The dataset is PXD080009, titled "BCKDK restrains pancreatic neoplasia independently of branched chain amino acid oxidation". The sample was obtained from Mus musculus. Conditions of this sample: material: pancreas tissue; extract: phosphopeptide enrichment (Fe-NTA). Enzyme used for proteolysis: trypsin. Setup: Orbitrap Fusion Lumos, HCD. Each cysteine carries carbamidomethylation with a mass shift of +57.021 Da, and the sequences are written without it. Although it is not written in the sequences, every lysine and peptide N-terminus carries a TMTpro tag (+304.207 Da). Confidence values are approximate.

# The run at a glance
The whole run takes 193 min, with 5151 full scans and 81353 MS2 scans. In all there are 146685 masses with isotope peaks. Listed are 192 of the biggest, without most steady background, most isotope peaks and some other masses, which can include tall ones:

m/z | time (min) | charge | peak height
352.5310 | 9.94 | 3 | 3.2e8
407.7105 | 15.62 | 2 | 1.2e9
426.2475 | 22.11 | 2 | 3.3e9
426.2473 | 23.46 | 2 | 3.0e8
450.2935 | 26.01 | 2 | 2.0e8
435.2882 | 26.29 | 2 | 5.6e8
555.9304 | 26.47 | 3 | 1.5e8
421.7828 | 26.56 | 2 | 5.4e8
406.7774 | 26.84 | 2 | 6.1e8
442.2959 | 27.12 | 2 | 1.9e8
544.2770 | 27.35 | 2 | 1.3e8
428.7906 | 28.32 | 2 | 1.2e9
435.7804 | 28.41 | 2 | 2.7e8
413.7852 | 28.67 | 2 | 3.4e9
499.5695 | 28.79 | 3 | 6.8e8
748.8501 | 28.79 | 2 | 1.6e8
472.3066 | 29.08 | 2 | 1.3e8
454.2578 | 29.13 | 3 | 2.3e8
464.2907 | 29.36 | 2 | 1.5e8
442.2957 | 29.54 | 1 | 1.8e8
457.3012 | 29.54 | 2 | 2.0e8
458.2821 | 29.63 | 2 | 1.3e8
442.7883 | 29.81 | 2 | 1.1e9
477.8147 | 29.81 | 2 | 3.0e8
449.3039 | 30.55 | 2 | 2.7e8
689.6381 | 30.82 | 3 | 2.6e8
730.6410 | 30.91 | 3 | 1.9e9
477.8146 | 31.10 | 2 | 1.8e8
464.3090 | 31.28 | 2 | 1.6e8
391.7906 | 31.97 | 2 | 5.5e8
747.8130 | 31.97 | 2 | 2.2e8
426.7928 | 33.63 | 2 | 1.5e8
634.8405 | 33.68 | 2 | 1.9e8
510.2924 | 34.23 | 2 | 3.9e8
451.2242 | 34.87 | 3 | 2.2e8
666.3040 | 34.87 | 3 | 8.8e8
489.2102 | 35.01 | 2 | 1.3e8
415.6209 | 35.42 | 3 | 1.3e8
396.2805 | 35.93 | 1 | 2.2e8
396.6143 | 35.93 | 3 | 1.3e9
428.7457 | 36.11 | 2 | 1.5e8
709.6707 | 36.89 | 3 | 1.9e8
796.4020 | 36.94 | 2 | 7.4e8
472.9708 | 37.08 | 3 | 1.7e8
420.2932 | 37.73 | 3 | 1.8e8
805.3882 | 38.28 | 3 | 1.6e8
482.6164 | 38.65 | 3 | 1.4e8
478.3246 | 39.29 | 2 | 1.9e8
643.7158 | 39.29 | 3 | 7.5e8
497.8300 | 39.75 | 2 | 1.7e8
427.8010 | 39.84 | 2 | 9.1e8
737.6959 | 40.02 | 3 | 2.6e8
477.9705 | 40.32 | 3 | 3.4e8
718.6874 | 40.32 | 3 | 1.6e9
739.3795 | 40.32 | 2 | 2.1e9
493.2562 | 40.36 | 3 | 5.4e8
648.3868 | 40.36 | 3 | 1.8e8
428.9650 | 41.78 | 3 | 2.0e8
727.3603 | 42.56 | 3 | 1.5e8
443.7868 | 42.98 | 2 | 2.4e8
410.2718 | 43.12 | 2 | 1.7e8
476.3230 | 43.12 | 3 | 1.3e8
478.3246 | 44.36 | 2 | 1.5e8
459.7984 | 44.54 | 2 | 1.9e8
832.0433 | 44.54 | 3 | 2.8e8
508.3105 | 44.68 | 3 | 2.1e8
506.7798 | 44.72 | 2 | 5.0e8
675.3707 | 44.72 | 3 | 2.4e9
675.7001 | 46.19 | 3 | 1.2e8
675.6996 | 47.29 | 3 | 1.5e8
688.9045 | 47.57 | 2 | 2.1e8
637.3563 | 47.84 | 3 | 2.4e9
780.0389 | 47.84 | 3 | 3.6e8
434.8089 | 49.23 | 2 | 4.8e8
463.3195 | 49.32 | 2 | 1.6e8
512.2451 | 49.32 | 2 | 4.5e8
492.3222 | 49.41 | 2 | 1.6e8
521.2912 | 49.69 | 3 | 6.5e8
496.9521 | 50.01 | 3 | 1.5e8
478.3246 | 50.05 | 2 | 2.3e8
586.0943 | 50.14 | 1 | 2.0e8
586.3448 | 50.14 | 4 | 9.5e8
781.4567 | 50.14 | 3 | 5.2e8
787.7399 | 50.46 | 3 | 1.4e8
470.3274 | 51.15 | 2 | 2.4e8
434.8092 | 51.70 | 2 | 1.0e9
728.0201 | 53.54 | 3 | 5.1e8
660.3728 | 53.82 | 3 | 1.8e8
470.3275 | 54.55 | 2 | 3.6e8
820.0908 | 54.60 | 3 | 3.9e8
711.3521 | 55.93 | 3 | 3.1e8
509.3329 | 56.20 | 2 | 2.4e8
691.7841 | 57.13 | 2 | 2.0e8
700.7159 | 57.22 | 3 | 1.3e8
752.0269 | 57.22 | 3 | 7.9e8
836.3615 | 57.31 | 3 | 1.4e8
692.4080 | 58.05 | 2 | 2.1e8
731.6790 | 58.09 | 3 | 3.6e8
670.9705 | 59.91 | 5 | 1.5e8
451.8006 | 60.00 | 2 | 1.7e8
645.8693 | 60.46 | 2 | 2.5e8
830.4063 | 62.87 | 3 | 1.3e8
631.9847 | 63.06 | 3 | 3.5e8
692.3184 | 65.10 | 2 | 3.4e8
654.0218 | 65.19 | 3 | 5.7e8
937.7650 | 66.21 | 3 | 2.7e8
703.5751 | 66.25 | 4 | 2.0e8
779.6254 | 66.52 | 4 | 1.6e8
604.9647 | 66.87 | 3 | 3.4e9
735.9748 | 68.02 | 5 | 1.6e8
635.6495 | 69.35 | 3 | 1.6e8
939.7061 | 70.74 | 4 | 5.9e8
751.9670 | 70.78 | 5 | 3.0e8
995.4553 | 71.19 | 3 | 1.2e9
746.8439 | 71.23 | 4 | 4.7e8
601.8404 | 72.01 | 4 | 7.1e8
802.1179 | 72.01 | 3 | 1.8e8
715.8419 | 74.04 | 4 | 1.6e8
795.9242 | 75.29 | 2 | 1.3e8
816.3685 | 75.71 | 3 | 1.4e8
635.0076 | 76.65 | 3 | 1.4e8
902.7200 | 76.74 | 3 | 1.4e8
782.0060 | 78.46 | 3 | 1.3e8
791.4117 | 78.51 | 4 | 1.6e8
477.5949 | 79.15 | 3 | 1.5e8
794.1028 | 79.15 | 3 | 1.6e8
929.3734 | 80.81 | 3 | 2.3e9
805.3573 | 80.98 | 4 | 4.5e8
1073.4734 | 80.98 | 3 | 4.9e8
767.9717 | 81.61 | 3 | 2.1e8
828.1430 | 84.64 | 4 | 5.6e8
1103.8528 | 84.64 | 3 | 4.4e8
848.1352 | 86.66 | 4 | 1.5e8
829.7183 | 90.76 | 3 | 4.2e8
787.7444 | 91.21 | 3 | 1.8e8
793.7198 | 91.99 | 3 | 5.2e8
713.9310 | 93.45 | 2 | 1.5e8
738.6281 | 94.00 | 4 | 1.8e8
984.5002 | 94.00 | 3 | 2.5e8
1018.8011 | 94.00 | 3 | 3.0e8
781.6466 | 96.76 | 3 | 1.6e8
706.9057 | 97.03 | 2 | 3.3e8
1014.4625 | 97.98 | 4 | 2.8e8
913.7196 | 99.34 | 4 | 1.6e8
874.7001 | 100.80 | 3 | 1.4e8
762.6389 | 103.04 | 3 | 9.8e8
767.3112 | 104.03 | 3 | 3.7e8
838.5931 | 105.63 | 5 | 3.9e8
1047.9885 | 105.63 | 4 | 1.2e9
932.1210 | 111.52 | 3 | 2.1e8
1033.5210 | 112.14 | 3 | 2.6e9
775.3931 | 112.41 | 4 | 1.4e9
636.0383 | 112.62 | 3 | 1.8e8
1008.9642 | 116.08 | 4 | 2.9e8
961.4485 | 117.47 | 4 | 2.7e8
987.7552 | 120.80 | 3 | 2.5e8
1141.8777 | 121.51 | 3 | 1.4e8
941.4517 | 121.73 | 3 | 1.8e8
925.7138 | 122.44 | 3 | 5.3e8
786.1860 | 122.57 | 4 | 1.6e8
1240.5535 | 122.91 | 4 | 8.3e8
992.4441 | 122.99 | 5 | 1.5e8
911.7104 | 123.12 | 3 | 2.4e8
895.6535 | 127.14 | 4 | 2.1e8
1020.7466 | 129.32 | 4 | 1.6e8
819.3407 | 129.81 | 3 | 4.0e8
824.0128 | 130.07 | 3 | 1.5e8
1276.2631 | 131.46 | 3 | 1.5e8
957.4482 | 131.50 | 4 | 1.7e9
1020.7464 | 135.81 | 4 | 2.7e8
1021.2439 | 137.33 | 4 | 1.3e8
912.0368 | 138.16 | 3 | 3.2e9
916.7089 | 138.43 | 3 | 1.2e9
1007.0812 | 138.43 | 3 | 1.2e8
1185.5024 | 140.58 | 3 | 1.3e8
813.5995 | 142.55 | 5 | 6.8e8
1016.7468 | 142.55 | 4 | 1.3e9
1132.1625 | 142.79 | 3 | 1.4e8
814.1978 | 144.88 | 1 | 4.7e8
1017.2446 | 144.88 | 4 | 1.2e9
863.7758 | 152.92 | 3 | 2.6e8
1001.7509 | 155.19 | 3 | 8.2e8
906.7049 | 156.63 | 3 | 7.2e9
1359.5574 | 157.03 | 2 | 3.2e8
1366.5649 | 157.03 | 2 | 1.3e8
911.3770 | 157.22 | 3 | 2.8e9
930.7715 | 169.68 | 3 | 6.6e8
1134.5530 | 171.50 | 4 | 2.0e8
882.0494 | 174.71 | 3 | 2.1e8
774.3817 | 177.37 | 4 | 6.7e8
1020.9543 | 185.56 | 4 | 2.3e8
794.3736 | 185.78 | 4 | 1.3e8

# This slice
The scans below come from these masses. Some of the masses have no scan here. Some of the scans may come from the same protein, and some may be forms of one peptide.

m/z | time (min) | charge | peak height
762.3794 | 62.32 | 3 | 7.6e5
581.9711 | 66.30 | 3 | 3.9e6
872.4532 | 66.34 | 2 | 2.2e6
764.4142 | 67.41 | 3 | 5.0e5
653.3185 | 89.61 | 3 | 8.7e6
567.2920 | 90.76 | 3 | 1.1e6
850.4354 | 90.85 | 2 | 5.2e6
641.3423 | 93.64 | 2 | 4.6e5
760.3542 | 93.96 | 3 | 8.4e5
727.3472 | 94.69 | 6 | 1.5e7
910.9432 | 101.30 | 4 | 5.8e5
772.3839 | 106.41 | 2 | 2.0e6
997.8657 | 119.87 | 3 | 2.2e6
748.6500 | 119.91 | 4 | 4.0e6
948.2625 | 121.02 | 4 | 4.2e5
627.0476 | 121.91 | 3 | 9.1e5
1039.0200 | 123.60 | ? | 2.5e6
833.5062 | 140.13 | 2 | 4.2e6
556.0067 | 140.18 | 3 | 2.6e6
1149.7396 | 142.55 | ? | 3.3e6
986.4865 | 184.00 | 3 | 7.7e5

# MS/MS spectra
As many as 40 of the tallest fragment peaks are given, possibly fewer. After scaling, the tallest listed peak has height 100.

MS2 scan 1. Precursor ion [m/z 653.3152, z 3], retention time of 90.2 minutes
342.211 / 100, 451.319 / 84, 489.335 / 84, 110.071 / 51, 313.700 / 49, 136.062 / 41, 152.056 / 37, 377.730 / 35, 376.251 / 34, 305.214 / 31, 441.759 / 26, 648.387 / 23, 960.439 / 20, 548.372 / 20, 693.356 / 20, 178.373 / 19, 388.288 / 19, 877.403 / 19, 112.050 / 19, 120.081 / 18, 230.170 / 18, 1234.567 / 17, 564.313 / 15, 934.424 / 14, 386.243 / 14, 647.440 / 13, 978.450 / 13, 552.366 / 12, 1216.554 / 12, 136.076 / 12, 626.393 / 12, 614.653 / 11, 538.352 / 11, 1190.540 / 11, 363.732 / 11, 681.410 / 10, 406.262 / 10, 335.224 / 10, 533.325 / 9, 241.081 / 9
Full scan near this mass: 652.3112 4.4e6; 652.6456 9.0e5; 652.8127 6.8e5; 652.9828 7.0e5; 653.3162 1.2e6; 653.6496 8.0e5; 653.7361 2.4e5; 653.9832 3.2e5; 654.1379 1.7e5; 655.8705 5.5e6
Explained peaks: y4 = 564.313 | y5 +E = 693.356 | b1 +A = 376.251 | b2 +L = 489.335 | b3 +H = 626.393 | b3^2+ = 313.700 | b4^2+ +G = 342.211 | b5^2+ +A = 377.730 | b6^2+ +Q = 441.759 | y7-H3PO4 = 877.403 | y8-H3PO4 = 978.450 | y11-H3PO4 = 1234.567 | imm(H) = 110.071 | imm(F) = 120.081 | intact tag = 305.214
Plausible peptides:
1. ALHGAQTS[+79.9663]DEERFL (prob. 0.90)
2. ALHGAQT[+79.9663]SDEERFL (prob. 0.10)
Protein: SRA stem-loop-interacting RNA-binding protein, mitochondrial (Slirp, Q9D8T7)

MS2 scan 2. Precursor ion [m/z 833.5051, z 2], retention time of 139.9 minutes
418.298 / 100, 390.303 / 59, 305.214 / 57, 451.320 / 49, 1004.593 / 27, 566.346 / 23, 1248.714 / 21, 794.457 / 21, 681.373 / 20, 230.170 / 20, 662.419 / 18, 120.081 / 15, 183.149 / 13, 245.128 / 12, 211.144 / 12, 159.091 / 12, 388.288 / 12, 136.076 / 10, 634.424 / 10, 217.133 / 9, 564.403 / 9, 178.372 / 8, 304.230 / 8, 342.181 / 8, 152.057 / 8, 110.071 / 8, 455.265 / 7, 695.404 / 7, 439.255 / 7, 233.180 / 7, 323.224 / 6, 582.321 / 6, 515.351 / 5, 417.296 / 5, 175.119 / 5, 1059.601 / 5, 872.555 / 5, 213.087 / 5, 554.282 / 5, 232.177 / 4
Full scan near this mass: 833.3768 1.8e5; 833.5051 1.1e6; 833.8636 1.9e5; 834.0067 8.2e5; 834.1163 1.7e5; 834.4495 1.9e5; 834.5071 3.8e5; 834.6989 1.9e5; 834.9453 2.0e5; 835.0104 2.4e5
Explained peaks: y1 +K = 451.320 | y2 +D = 566.346 | y3 +D = 681.373 | y4 +I = 794.457 | y6 +PI = 1004.593 | y8 +PF = 1248.714 | b1 +L = 418.298 | b2 +P = 515.351 | b3 +F = 662.419 | b5 +PI = 872.555 | a1 = 390.303 | a3 = 634.424 | int PI-CO = 183.149 | int PI = 211.144 | int PF-CO = 217.133 | int PF = 245.128 | int PFP = 342.181 | int PIID = 439.255 | int PFPI = 455.265 | int PIIDD = 554.282 | imm(F) = 120.081 | intact tag = 305.214
Plausible peptides:
1. LPFPIIDDK (prob. 0.99)
Protein: Peroxiredoxin-6 (Prdx6, O08709)

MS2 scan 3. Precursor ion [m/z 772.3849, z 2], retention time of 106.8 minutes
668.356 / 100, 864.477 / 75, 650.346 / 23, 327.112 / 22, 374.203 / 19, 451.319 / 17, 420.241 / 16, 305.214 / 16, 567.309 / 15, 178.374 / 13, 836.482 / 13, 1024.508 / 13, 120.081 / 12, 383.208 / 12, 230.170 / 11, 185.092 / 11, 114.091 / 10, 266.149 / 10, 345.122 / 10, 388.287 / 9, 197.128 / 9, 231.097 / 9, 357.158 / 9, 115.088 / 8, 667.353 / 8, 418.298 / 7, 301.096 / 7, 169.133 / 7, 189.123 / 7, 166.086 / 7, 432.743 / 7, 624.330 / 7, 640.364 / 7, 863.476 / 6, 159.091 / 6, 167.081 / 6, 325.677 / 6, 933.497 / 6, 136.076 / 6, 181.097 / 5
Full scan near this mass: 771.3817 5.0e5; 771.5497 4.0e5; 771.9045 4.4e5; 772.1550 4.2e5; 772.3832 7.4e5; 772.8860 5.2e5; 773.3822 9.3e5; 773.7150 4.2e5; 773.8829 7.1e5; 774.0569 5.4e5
Explained peaks: y2 +LG = 189.123 | b1 +D = 420.241 | b2 +F = 567.309 | b3 +T = 668.356 | b5 +PV = 864.477 | b6 +C = 1024.508 | b3-H2O = 650.346 | a3 = 640.364 | a5 = 836.482 | int PV-CO = 169.133 | int PV = 197.128 | int TE = 231.097 | int PVC = 357.158 | imm(F) = 120.081 | intact tag = 305.214
Plausible peptides:
1. DFTPVCTTELG (prob. 0.99)
Protein: Peroxiredoxin-6 (Prdx6, O08709)

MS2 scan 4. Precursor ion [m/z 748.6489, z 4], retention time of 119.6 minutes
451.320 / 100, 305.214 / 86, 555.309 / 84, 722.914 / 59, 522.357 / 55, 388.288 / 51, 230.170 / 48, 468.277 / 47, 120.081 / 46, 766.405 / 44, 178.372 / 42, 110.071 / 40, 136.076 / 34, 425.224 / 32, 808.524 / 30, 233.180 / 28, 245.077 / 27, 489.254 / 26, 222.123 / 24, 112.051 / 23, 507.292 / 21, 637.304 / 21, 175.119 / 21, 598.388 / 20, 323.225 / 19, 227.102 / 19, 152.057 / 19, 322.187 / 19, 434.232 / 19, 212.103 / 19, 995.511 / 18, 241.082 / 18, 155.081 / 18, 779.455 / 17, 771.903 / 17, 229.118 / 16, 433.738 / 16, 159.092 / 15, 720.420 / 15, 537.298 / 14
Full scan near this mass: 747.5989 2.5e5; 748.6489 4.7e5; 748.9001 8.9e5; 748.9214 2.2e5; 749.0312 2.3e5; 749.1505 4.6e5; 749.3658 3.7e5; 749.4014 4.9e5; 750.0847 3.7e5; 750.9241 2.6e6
Explained peaks: y1 +K = 451.320 | y2 +F = 598.388 | y4 +PI = 808.524 | y10^2+ = 771.903 | b1 +Y = 468.277 | b2 +S = 555.309 | b4 +PN = 766.405 | b6 +TQ = 995.511 | y10-H3PO4^2+ = 722.914 | y11-H3PO4^2+ = 779.455 | b2-H2O = 537.298 | int PN = 212.103 | int VE = 229.118 | imm(F) = 120.081 | imm(Y) = 136.076 | intact tag = 305.214
Plausible peptides:
1. YSPNTQVEILPQGRES[+79.9663]PIFK (prob. 0.90)
Protein: Macrophage-capping protein (Capg, P24452)

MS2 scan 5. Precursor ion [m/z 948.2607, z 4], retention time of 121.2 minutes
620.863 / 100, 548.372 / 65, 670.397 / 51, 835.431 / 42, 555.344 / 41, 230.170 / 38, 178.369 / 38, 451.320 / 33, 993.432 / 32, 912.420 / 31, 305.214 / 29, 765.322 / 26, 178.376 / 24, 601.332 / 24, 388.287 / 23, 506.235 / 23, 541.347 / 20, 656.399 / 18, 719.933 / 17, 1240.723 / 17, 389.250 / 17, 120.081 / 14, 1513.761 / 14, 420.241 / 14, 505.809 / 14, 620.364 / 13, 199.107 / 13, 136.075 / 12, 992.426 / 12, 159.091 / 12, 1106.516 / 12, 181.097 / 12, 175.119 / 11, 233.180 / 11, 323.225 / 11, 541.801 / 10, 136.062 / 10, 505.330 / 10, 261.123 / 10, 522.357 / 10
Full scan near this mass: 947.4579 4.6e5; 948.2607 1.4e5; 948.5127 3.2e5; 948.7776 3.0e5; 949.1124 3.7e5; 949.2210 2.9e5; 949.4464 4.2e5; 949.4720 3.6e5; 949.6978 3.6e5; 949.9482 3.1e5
Explained peaks: y1 +K = 451.320 | y2 +P = 548.372 | b4^2+ = 505.809 | b5^2+ +V = 555.344 | b6 +M = 1240.723 | b6^2+ = 620.863 | b7^2+ +V = 670.397 | b8^2+ +V = 719.933 | imm(F) = 120.081 | intact tag = 305.214
Plausible peptides:
1. KGESVMVVPTLS[+79.9663]EEEAKQCFPK (prob. 0.55)
2. KGESVMVVPT[+79.9663]LSEEEAKQCFPK (prob. 0.30)
Protein: Peroxiredoxin-6 (Prdx6, O08709)

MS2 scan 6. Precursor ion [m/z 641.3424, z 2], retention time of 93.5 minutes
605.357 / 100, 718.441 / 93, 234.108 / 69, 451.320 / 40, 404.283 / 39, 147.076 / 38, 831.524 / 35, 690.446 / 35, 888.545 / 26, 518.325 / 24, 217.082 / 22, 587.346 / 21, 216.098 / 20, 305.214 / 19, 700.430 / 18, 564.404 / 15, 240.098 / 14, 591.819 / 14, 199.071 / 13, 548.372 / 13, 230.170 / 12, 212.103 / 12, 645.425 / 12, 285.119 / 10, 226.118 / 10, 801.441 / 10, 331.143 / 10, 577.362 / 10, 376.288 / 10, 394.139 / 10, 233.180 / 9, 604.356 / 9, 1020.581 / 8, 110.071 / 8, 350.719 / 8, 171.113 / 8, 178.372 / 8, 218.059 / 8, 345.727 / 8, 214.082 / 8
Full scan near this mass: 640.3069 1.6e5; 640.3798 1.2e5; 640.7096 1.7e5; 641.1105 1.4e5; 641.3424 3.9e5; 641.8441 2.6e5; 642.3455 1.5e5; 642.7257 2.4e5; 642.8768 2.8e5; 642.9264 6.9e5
Explained peaks: y1 +Q = 147.076 | y2 +S = 234.108 | y3 +C = 394.139 | b1 +V = 404.283 | b2 +N = 518.325 | b3 +S = 605.357 | b4 +I = 718.441 | b5 +L = 831.524 | b6 +G = 888.545 | y2-H2O = 216.098 | y2-NH3 = 217.082 | b3-H2O = 587.346 | b4-H2O = 700.430 | a1 = 376.288 | a3 = 577.362 | a4 = 690.446 | int LG = 171.113 | int GC = 218.059 | int LGC = 331.143 | intact tag = 305.214
Plausible peptides:
1. VNSILGCSQ (prob. 0.99)
Protein: Hemopexin (Hpx, Q91X72)

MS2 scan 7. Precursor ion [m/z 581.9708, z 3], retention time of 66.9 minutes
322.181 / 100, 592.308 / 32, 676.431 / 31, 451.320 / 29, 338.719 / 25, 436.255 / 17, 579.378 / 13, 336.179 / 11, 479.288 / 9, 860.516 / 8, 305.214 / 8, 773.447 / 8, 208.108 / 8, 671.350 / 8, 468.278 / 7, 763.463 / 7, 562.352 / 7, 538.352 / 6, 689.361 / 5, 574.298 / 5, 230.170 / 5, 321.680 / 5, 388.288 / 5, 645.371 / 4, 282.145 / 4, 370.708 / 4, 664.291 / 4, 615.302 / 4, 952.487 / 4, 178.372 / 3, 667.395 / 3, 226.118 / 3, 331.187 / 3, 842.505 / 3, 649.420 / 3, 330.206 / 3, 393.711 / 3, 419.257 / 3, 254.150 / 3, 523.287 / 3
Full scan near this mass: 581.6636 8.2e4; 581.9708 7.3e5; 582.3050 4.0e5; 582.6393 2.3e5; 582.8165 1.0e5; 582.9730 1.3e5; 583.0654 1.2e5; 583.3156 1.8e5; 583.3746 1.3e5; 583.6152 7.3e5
Explained peaks: y1 +K = 451.320 | y2 +Q = 579.378 | y3 +P = 676.431 | y3^2+ = 338.719 | y4 +S = 763.463 | y5 +P = 860.516 | y6^2+ +P = 479.288 | b1 +M = 436.255 | b2 +S = 523.287 | y2-NH3 = 562.352 | y3-NH3^2+ = 330.206 | y5-H2O = 842.505 | b3-H3PO4 = 592.308 | b4-H3PO4 = 689.361 | int PQ = 226.118 | int PPS = 282.145 | intact tag = 305.214
Plausible peptides:
1. MSS[+79.9663]PPPSPQK (prob. 0.98)
Protein: Fibronectin type-III domain-containing protein 3A (Fndc3a, Q8BX90)

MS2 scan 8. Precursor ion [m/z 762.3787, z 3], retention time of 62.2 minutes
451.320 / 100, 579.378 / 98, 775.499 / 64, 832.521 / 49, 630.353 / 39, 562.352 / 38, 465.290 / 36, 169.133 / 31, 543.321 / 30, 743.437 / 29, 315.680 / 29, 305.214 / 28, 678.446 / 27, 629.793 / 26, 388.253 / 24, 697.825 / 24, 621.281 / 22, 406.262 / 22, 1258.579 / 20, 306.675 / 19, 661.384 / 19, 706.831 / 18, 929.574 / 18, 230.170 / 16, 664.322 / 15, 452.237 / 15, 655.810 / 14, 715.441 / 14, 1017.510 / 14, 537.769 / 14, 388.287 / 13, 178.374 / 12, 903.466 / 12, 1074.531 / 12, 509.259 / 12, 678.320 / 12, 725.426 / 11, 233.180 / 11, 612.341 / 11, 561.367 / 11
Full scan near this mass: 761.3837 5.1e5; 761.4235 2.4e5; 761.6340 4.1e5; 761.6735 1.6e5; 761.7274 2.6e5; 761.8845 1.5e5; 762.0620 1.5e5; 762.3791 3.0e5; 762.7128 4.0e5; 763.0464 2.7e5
Explained peaks: y1 +K = 451.320 | y2 +Q = 579.378 | y3 +V = 678.446 | y4 +P = 775.499 | y4^2+ = 388.253 | y5 +G = 832.521 | y6 +P = 929.574 | y6^2+ = 465.290 | b1 +T = 406.262 | b2 +H = 543.321 | b3 +S = 630.353 | b3^2+ = 315.680 | b4 +L = 743.437 | b5 +C = 903.466 | b5^2+ = 452.237 | b6 +N = 1017.510 | b6^2+ = 509.259 | b7 +G = 1074.531 | b7^2+ = 537.769 | y2-H2O = 561.367 | y2-NH3 = 562.352 | b3-H2O = 612.341 | b3-H2O^2+ = 306.675 | b4-H2O = 725.426 | b9-H3PO4 = 1258.579 | b9-H3PO4^2+ = 629.793 | b10-H3PO4^2+ = 678.320 | b11-H3PO4^2+ = 706.831 | a4 = 715.441 | intact tag = 305.214
Plausible peptides:
1. THSLCNGDS[+79.9663]PGPVQK (prob. 0.99)
Protein: Kazrin (Kazn, Q69ZS8)

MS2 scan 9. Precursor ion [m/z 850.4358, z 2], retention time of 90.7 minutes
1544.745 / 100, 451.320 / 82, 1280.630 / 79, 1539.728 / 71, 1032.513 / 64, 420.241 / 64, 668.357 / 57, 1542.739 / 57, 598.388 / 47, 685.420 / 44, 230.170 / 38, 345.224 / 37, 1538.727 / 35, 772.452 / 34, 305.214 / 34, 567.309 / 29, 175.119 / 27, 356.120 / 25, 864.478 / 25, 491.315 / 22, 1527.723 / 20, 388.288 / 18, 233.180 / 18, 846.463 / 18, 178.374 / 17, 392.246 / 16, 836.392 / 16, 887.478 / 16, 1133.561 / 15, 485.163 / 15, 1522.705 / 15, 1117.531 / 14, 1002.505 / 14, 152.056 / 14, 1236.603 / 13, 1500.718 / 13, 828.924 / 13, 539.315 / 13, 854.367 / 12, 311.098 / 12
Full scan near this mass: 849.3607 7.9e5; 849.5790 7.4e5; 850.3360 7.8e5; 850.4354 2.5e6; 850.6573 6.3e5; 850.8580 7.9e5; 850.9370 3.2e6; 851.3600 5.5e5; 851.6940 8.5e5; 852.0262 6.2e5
Relative to scan 3, the neutral mass is about 156.10 Da heavier. Shared peaks include scan 3's b1, b2, b3 and b5. Shifted by that mass: that scan's y2 to 345.224 (y3 here).
Explained peaks: y1 +R = 175.119 | y3 +LG = 345.224 | y7 = 836.392 | y9 +PV = 1032.513 | y10 +T = 1133.561 | y11 +F = 1280.630 | b1 +D = 420.241 | b2 +F = 567.309 | b3 +T = 668.357 | b5 +PV = 864.478 | b5-H2O = 846.463 | a1 = 392.246 | a2 = 539.315 | intact tag = 305.214
Plausible peptides:
1. DFTPVCTTELGR (prob. 0.99)
Protein: Peroxiredoxin-6 (Prdx6, O08709)

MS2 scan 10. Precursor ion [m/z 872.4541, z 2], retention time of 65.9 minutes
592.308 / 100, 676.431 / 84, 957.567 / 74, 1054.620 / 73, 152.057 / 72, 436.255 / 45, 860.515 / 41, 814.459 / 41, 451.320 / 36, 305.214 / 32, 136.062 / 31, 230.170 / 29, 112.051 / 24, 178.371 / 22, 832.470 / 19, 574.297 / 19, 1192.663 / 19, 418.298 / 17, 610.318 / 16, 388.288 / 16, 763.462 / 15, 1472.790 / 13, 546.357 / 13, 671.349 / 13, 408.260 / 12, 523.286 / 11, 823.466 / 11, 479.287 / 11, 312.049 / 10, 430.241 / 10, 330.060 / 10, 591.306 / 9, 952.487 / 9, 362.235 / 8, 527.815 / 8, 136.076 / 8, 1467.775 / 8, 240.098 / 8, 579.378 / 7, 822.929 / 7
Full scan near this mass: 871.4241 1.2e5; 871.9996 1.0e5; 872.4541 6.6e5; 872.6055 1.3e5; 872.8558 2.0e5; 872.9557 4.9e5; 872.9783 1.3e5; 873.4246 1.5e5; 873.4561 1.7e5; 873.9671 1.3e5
The same neutral mass as scan 7, at another charge. Recurring here: that scan's b1, b2, y1, y2, y3, y4, y5 and y6^2+.
Explained peaks: y1 +K = 451.320 | y2 +Q = 579.378 | y3 +P = 676.431 | y4 +S = 763.462 | y5 +P = 860.515 | y6 +P = 957.567 | y6^2+ = 479.287 | y7 +P = 1054.620 | y7^2+ = 527.815 | b1 +M = 436.255 | b2 +S = 523.286 | b3-H3PO4 = 592.308 | a1 = 408.260 | precursor-H3PO4^2+ = 823.466 | intact tag = 305.214
Plausible peptides:
1. MSS[+79.9663]PPPSPQK (prob. 0.99)
Protein: Fibronectin type-III domain-containing protein 3A (Fndc3a, Q8BX90)

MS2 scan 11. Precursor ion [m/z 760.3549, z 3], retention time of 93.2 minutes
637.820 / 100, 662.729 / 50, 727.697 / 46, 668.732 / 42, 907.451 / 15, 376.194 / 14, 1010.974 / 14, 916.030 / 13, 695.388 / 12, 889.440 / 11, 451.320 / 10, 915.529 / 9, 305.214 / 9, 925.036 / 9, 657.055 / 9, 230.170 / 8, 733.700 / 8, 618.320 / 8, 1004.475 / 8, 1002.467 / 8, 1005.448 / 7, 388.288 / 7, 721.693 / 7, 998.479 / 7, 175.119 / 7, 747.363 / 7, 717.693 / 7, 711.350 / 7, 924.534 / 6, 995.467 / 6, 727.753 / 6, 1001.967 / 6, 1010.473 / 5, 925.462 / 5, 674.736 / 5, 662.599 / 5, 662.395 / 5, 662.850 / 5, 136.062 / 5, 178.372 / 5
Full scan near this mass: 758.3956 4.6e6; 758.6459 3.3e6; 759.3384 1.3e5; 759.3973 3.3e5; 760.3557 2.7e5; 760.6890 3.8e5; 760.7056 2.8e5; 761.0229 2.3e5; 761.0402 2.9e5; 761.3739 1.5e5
Explained peaks: y1 +R = 175.119 | y4 +GGS = 376.194 | y6 +LE = 618.320 | y7 +E = 747.363 | b6-H3PO4 = 907.451 | precursor-H3PO4^3+ = 727.697 | intact tag = 305.214
Plausible peptides:
1. S[+79.9663]SSLMDIREEELEGGSR (prob. 0.40)
2. SS[+79.9663]SLMDIREEELEGGSR (prob. 0.30)
3. SSS[+79.9663]LMDIREEELEGGSR (prob. 0.20)
Protein: Alsin (Als2, Q920R0)

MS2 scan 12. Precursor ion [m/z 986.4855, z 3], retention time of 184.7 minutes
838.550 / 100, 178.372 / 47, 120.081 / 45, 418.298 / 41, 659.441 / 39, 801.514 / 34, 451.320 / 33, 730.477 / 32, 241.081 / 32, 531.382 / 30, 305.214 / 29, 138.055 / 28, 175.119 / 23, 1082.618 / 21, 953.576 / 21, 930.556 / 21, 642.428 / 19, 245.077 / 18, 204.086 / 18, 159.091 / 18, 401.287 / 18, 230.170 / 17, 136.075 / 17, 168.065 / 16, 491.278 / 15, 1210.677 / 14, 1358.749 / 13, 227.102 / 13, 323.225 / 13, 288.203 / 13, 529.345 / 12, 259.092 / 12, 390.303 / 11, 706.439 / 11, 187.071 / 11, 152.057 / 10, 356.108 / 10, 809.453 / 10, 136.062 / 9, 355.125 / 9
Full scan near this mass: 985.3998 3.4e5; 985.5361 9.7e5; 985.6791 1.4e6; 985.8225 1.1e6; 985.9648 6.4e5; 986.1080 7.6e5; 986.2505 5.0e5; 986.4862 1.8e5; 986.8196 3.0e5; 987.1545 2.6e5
Explained peaks: y1 +R = 175.119 | y2 +L = 288.203 | y3 +L = 401.287 | y4 +Q = 529.345 | y5 +L = 642.428 | y7 +PV = 838.550 | y8 +D = 953.576 | y9 +E = 1082.618 | y10 +Q = 1210.677 | b1 +L = 418.298 | b2 +L = 531.382 | b3 +Q = 659.441 | b4 +A = 730.477 | b5 +A = 801.514 | b6 +E = 930.556 | a1 = 390.303 | int ED = 245.077 | imm(F) = 120.081 | intact tag = 305.214
Plausible peptides:
1. LLQAAEDS[+79.9663]DGSEFQEDPVLQLLR (prob. 0.70)
2. LLQAAEDSDGS[+79.9663]EFQEDPVLQLLR (prob. 0.30)
Protein: Proline and serine-rich protein 3 (Proser3, Q7TSA6)

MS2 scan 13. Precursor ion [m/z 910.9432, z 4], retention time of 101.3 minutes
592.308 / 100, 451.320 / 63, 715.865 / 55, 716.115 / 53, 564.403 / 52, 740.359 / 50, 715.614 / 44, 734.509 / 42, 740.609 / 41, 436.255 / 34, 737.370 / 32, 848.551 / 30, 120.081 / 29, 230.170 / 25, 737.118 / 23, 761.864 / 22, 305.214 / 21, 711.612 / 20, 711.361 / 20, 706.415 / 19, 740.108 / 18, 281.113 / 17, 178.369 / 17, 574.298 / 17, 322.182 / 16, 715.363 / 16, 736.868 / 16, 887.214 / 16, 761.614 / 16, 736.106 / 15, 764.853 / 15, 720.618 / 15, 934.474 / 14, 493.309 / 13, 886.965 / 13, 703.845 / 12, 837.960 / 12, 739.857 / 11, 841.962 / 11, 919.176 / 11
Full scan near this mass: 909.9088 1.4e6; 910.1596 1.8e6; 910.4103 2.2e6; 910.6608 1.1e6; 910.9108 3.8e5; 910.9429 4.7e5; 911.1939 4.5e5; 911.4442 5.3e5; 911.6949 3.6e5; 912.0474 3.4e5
Explained peaks: y1 +K = 451.320 | y2 +I = 564.403 | y4 +GL = 734.509 | y5 +N = 848.551 | y6^2+ +H = 493.309 | y10^2+ = 706.415 | b1 +M = 436.255 | b3-H3PO4 = 592.308 | intact tag = 305.214
Plausible peptides:
1. MSS[+79.9663]PPPS[+79.9663]PQKCPS[+79.9663]PISEHNGLIK (prob. 0.70)
2. MS[+79.9663]SPPPS[+79.9663]PQKCPS[+79.9663]PISEHNGLIK (prob. 0.10)
3. anything else (prob. 0.20)
Protein: Fibronectin type-III domain-containing protein 3A (Fndc3a, Q8BX90), if the peptide is right

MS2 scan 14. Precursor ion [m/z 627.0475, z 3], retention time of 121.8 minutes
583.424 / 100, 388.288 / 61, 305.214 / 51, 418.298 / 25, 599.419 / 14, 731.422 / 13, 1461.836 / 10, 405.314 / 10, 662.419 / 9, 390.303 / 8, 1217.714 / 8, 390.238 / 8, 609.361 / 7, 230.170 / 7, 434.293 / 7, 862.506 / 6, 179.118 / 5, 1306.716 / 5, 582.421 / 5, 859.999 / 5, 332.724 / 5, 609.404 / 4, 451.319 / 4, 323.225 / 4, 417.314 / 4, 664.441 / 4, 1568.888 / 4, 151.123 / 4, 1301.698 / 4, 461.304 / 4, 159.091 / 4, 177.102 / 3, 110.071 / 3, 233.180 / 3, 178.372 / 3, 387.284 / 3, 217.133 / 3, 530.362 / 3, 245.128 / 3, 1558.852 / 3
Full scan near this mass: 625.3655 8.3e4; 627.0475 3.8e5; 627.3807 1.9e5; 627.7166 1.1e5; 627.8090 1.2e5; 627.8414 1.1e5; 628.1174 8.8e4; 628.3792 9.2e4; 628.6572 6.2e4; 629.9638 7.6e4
Against scan 2, this peptide measures about 213.13 Da heavier. The peaks in common include that scan's b1 and b3. Moved by the same mass: scan 2's y1 to 664.441 (y3 here), y6 to 1217.714 (y8 here), y8 to 1461.836 (y10 here).
Explained peaks: y3 +KGR = 664.441 | y3^2+ = 332.724 | y4^2+ +D = 390.238 | y8 = 1217.714 | y8^2+ = 609.361 | y10 +PF = 1461.836 | y10^2+ = 731.422 | b1 +L = 418.298 | b3 +PF = 662.419 | a1 = 390.303 | intact tag = 305.214
Plausible peptides:
1. LPFPIIDDKGR (prob. 0.90)
Protein: Peroxiredoxin-6 (Prdx6, O08709)

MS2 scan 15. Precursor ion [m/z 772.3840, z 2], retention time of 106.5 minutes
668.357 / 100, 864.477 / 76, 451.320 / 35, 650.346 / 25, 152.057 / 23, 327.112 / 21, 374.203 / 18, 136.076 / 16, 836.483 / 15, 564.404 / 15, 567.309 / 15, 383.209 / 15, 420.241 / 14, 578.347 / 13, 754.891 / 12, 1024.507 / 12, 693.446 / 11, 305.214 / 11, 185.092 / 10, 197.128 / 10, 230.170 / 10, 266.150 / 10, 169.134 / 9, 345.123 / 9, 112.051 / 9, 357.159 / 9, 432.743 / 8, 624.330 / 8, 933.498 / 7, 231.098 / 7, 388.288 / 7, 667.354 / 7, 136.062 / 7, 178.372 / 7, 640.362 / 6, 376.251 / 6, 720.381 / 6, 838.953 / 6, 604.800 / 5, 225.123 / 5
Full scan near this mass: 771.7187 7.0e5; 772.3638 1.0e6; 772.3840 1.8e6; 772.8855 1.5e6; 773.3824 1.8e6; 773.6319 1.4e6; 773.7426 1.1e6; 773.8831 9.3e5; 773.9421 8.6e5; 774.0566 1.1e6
The same precursor as scan 3 and at about the same time. The peaks in common include that scan's b1, b2, b3, b5 and b6.
Explained peaks: b1 +D = 420.241 | b2 +F = 567.309 | b3 +T = 668.357 | b5 +PV = 864.477 | b6 +C = 1024.507 | b3-H2O = 650.346 | a3 = 640.362 | a5 = 836.483 | int PV-CO = 169.134 | int PV = 197.128 | int TE = 231.098 | int PVC = 357.159 | intact tag = 305.214
Plausible peptides:
1. DFTPVCTTELG (prob. 0.99)
Protein: Peroxiredoxin-6 (Prdx6, O08709)

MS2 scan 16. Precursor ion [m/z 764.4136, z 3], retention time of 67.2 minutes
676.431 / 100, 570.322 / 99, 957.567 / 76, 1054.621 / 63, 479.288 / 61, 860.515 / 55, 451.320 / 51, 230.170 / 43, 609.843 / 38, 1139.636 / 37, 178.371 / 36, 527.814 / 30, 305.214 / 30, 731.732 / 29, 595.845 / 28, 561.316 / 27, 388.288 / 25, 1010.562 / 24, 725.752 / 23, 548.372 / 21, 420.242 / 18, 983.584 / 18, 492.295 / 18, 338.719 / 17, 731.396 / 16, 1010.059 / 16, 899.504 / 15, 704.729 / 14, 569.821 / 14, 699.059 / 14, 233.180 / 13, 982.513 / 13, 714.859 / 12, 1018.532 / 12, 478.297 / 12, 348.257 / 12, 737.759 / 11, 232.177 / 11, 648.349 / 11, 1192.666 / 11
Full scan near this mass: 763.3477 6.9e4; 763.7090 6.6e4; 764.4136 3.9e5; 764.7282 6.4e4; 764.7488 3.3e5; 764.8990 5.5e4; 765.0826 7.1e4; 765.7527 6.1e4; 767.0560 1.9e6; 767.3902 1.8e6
Relative to scan 10, the neutral mass is about 547.33 Da heavier. The peaks in common include that scan's y1, y3, y5, y6, y6^2+, y7 and y7^2+. Moved by the same mass: scan 10's b1 to 983.584 (b3 here).
Explained peaks: y1 +K = 451.320 | y3 +PQ = 676.431 | y3^2+ = 338.719 | y5 +PS = 860.515 | y6 +P = 957.567 | y6^2+ = 479.288 | y7 +P = 1054.621 | y7^2+ = 527.814 | b1 +D = 420.242 | b3 +KM = 983.584 | b3^2+ = 492.295 | b5-H3PO4 = 1139.636 | b5-H3PO4^2+ = 570.322 | intact tag = 305.214
Plausible peptides:
1. DKMSS[+79.9663]PPPSPQK (prob. 0.80)
2. DKMS[+79.9663]SPPPSPQK (prob. 0.20)
Protein: Fibronectin type-III domain-containing protein 3A (Fndc3a, Q8BX90)

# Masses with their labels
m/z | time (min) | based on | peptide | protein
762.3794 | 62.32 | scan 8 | THSLCNGDS[+79.9663]PGPVQK | Kazn
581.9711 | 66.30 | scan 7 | MSS[+79.9663]PPPSPQK | Fndc3a
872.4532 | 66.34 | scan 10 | MSS[+79.9663]PPPSPQK | Fndc3a
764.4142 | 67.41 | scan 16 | DKMSS[+79.9663]PPPSPQK (site uncertain) | Fndc3a
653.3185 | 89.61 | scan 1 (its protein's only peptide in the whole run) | ALHGAQTS[+79.9663]DEERFL (site uncertain) | Slirp (rests on one peptide)
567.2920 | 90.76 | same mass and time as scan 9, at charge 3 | DFTPVCTTELGR | Prdx6
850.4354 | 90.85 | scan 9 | DFTPVCTTELGR | Prdx6
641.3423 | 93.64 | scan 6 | VNSILGCSQ | Hpx
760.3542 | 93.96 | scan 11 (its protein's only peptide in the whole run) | S[+79.9663]SSLMDIREEELEGGSR (site uncertain) | Als2 (rests on one peptide)
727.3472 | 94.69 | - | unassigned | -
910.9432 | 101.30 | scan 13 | MSS[+79.9663]PPPS[+79.9663]PQKCPS[+79.9663]PISEHNGLIK (uncertain) | Fndc3a, if the peptide is right
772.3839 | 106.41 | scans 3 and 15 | DFTPVCTTELG | Prdx6
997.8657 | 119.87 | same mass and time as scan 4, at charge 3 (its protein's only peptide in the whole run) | YSPNTQVEILPQGRES[+79.9663]PIFK | Capg (rests on one peptide)
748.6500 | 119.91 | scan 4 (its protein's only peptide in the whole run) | YSPNTQVEILPQGRES[+79.9663]PIFK | Capg (rests on one peptide)
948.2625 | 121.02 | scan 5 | KGESVMVVPTLS[+79.9663]EEEAKQCFPK (site uncertain) | Prdx6
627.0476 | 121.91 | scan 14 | LPFPIIDDKGR | Prdx6
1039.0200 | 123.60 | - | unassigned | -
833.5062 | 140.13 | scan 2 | LPFPIIDDK | Prdx6
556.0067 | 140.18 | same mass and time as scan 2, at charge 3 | LPFPIIDDK | Prdx6
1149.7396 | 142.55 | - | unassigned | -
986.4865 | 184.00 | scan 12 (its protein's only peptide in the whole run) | LLQAAEDS[+79.9663]DGSEFQEDPVLQLLR (site uncertain) | Proser3 (rests on one peptide)

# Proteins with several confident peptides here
- Scans 2, 3, 5, 9, 14 and 15: 5 peptides of Peroxiredoxin-6 (Prdx6, O08709). These scans cover residues 42-53, 98-108 and 183-204 of its 224 residues.
- Scans 7, 10 and 16: 2 peptides of Fibronectin type-III domain-containing protein 3A (Fndc3a, Q8BX90). These scans cover residues 199-210 of its 1198 residues. Scan 13 may belong here too.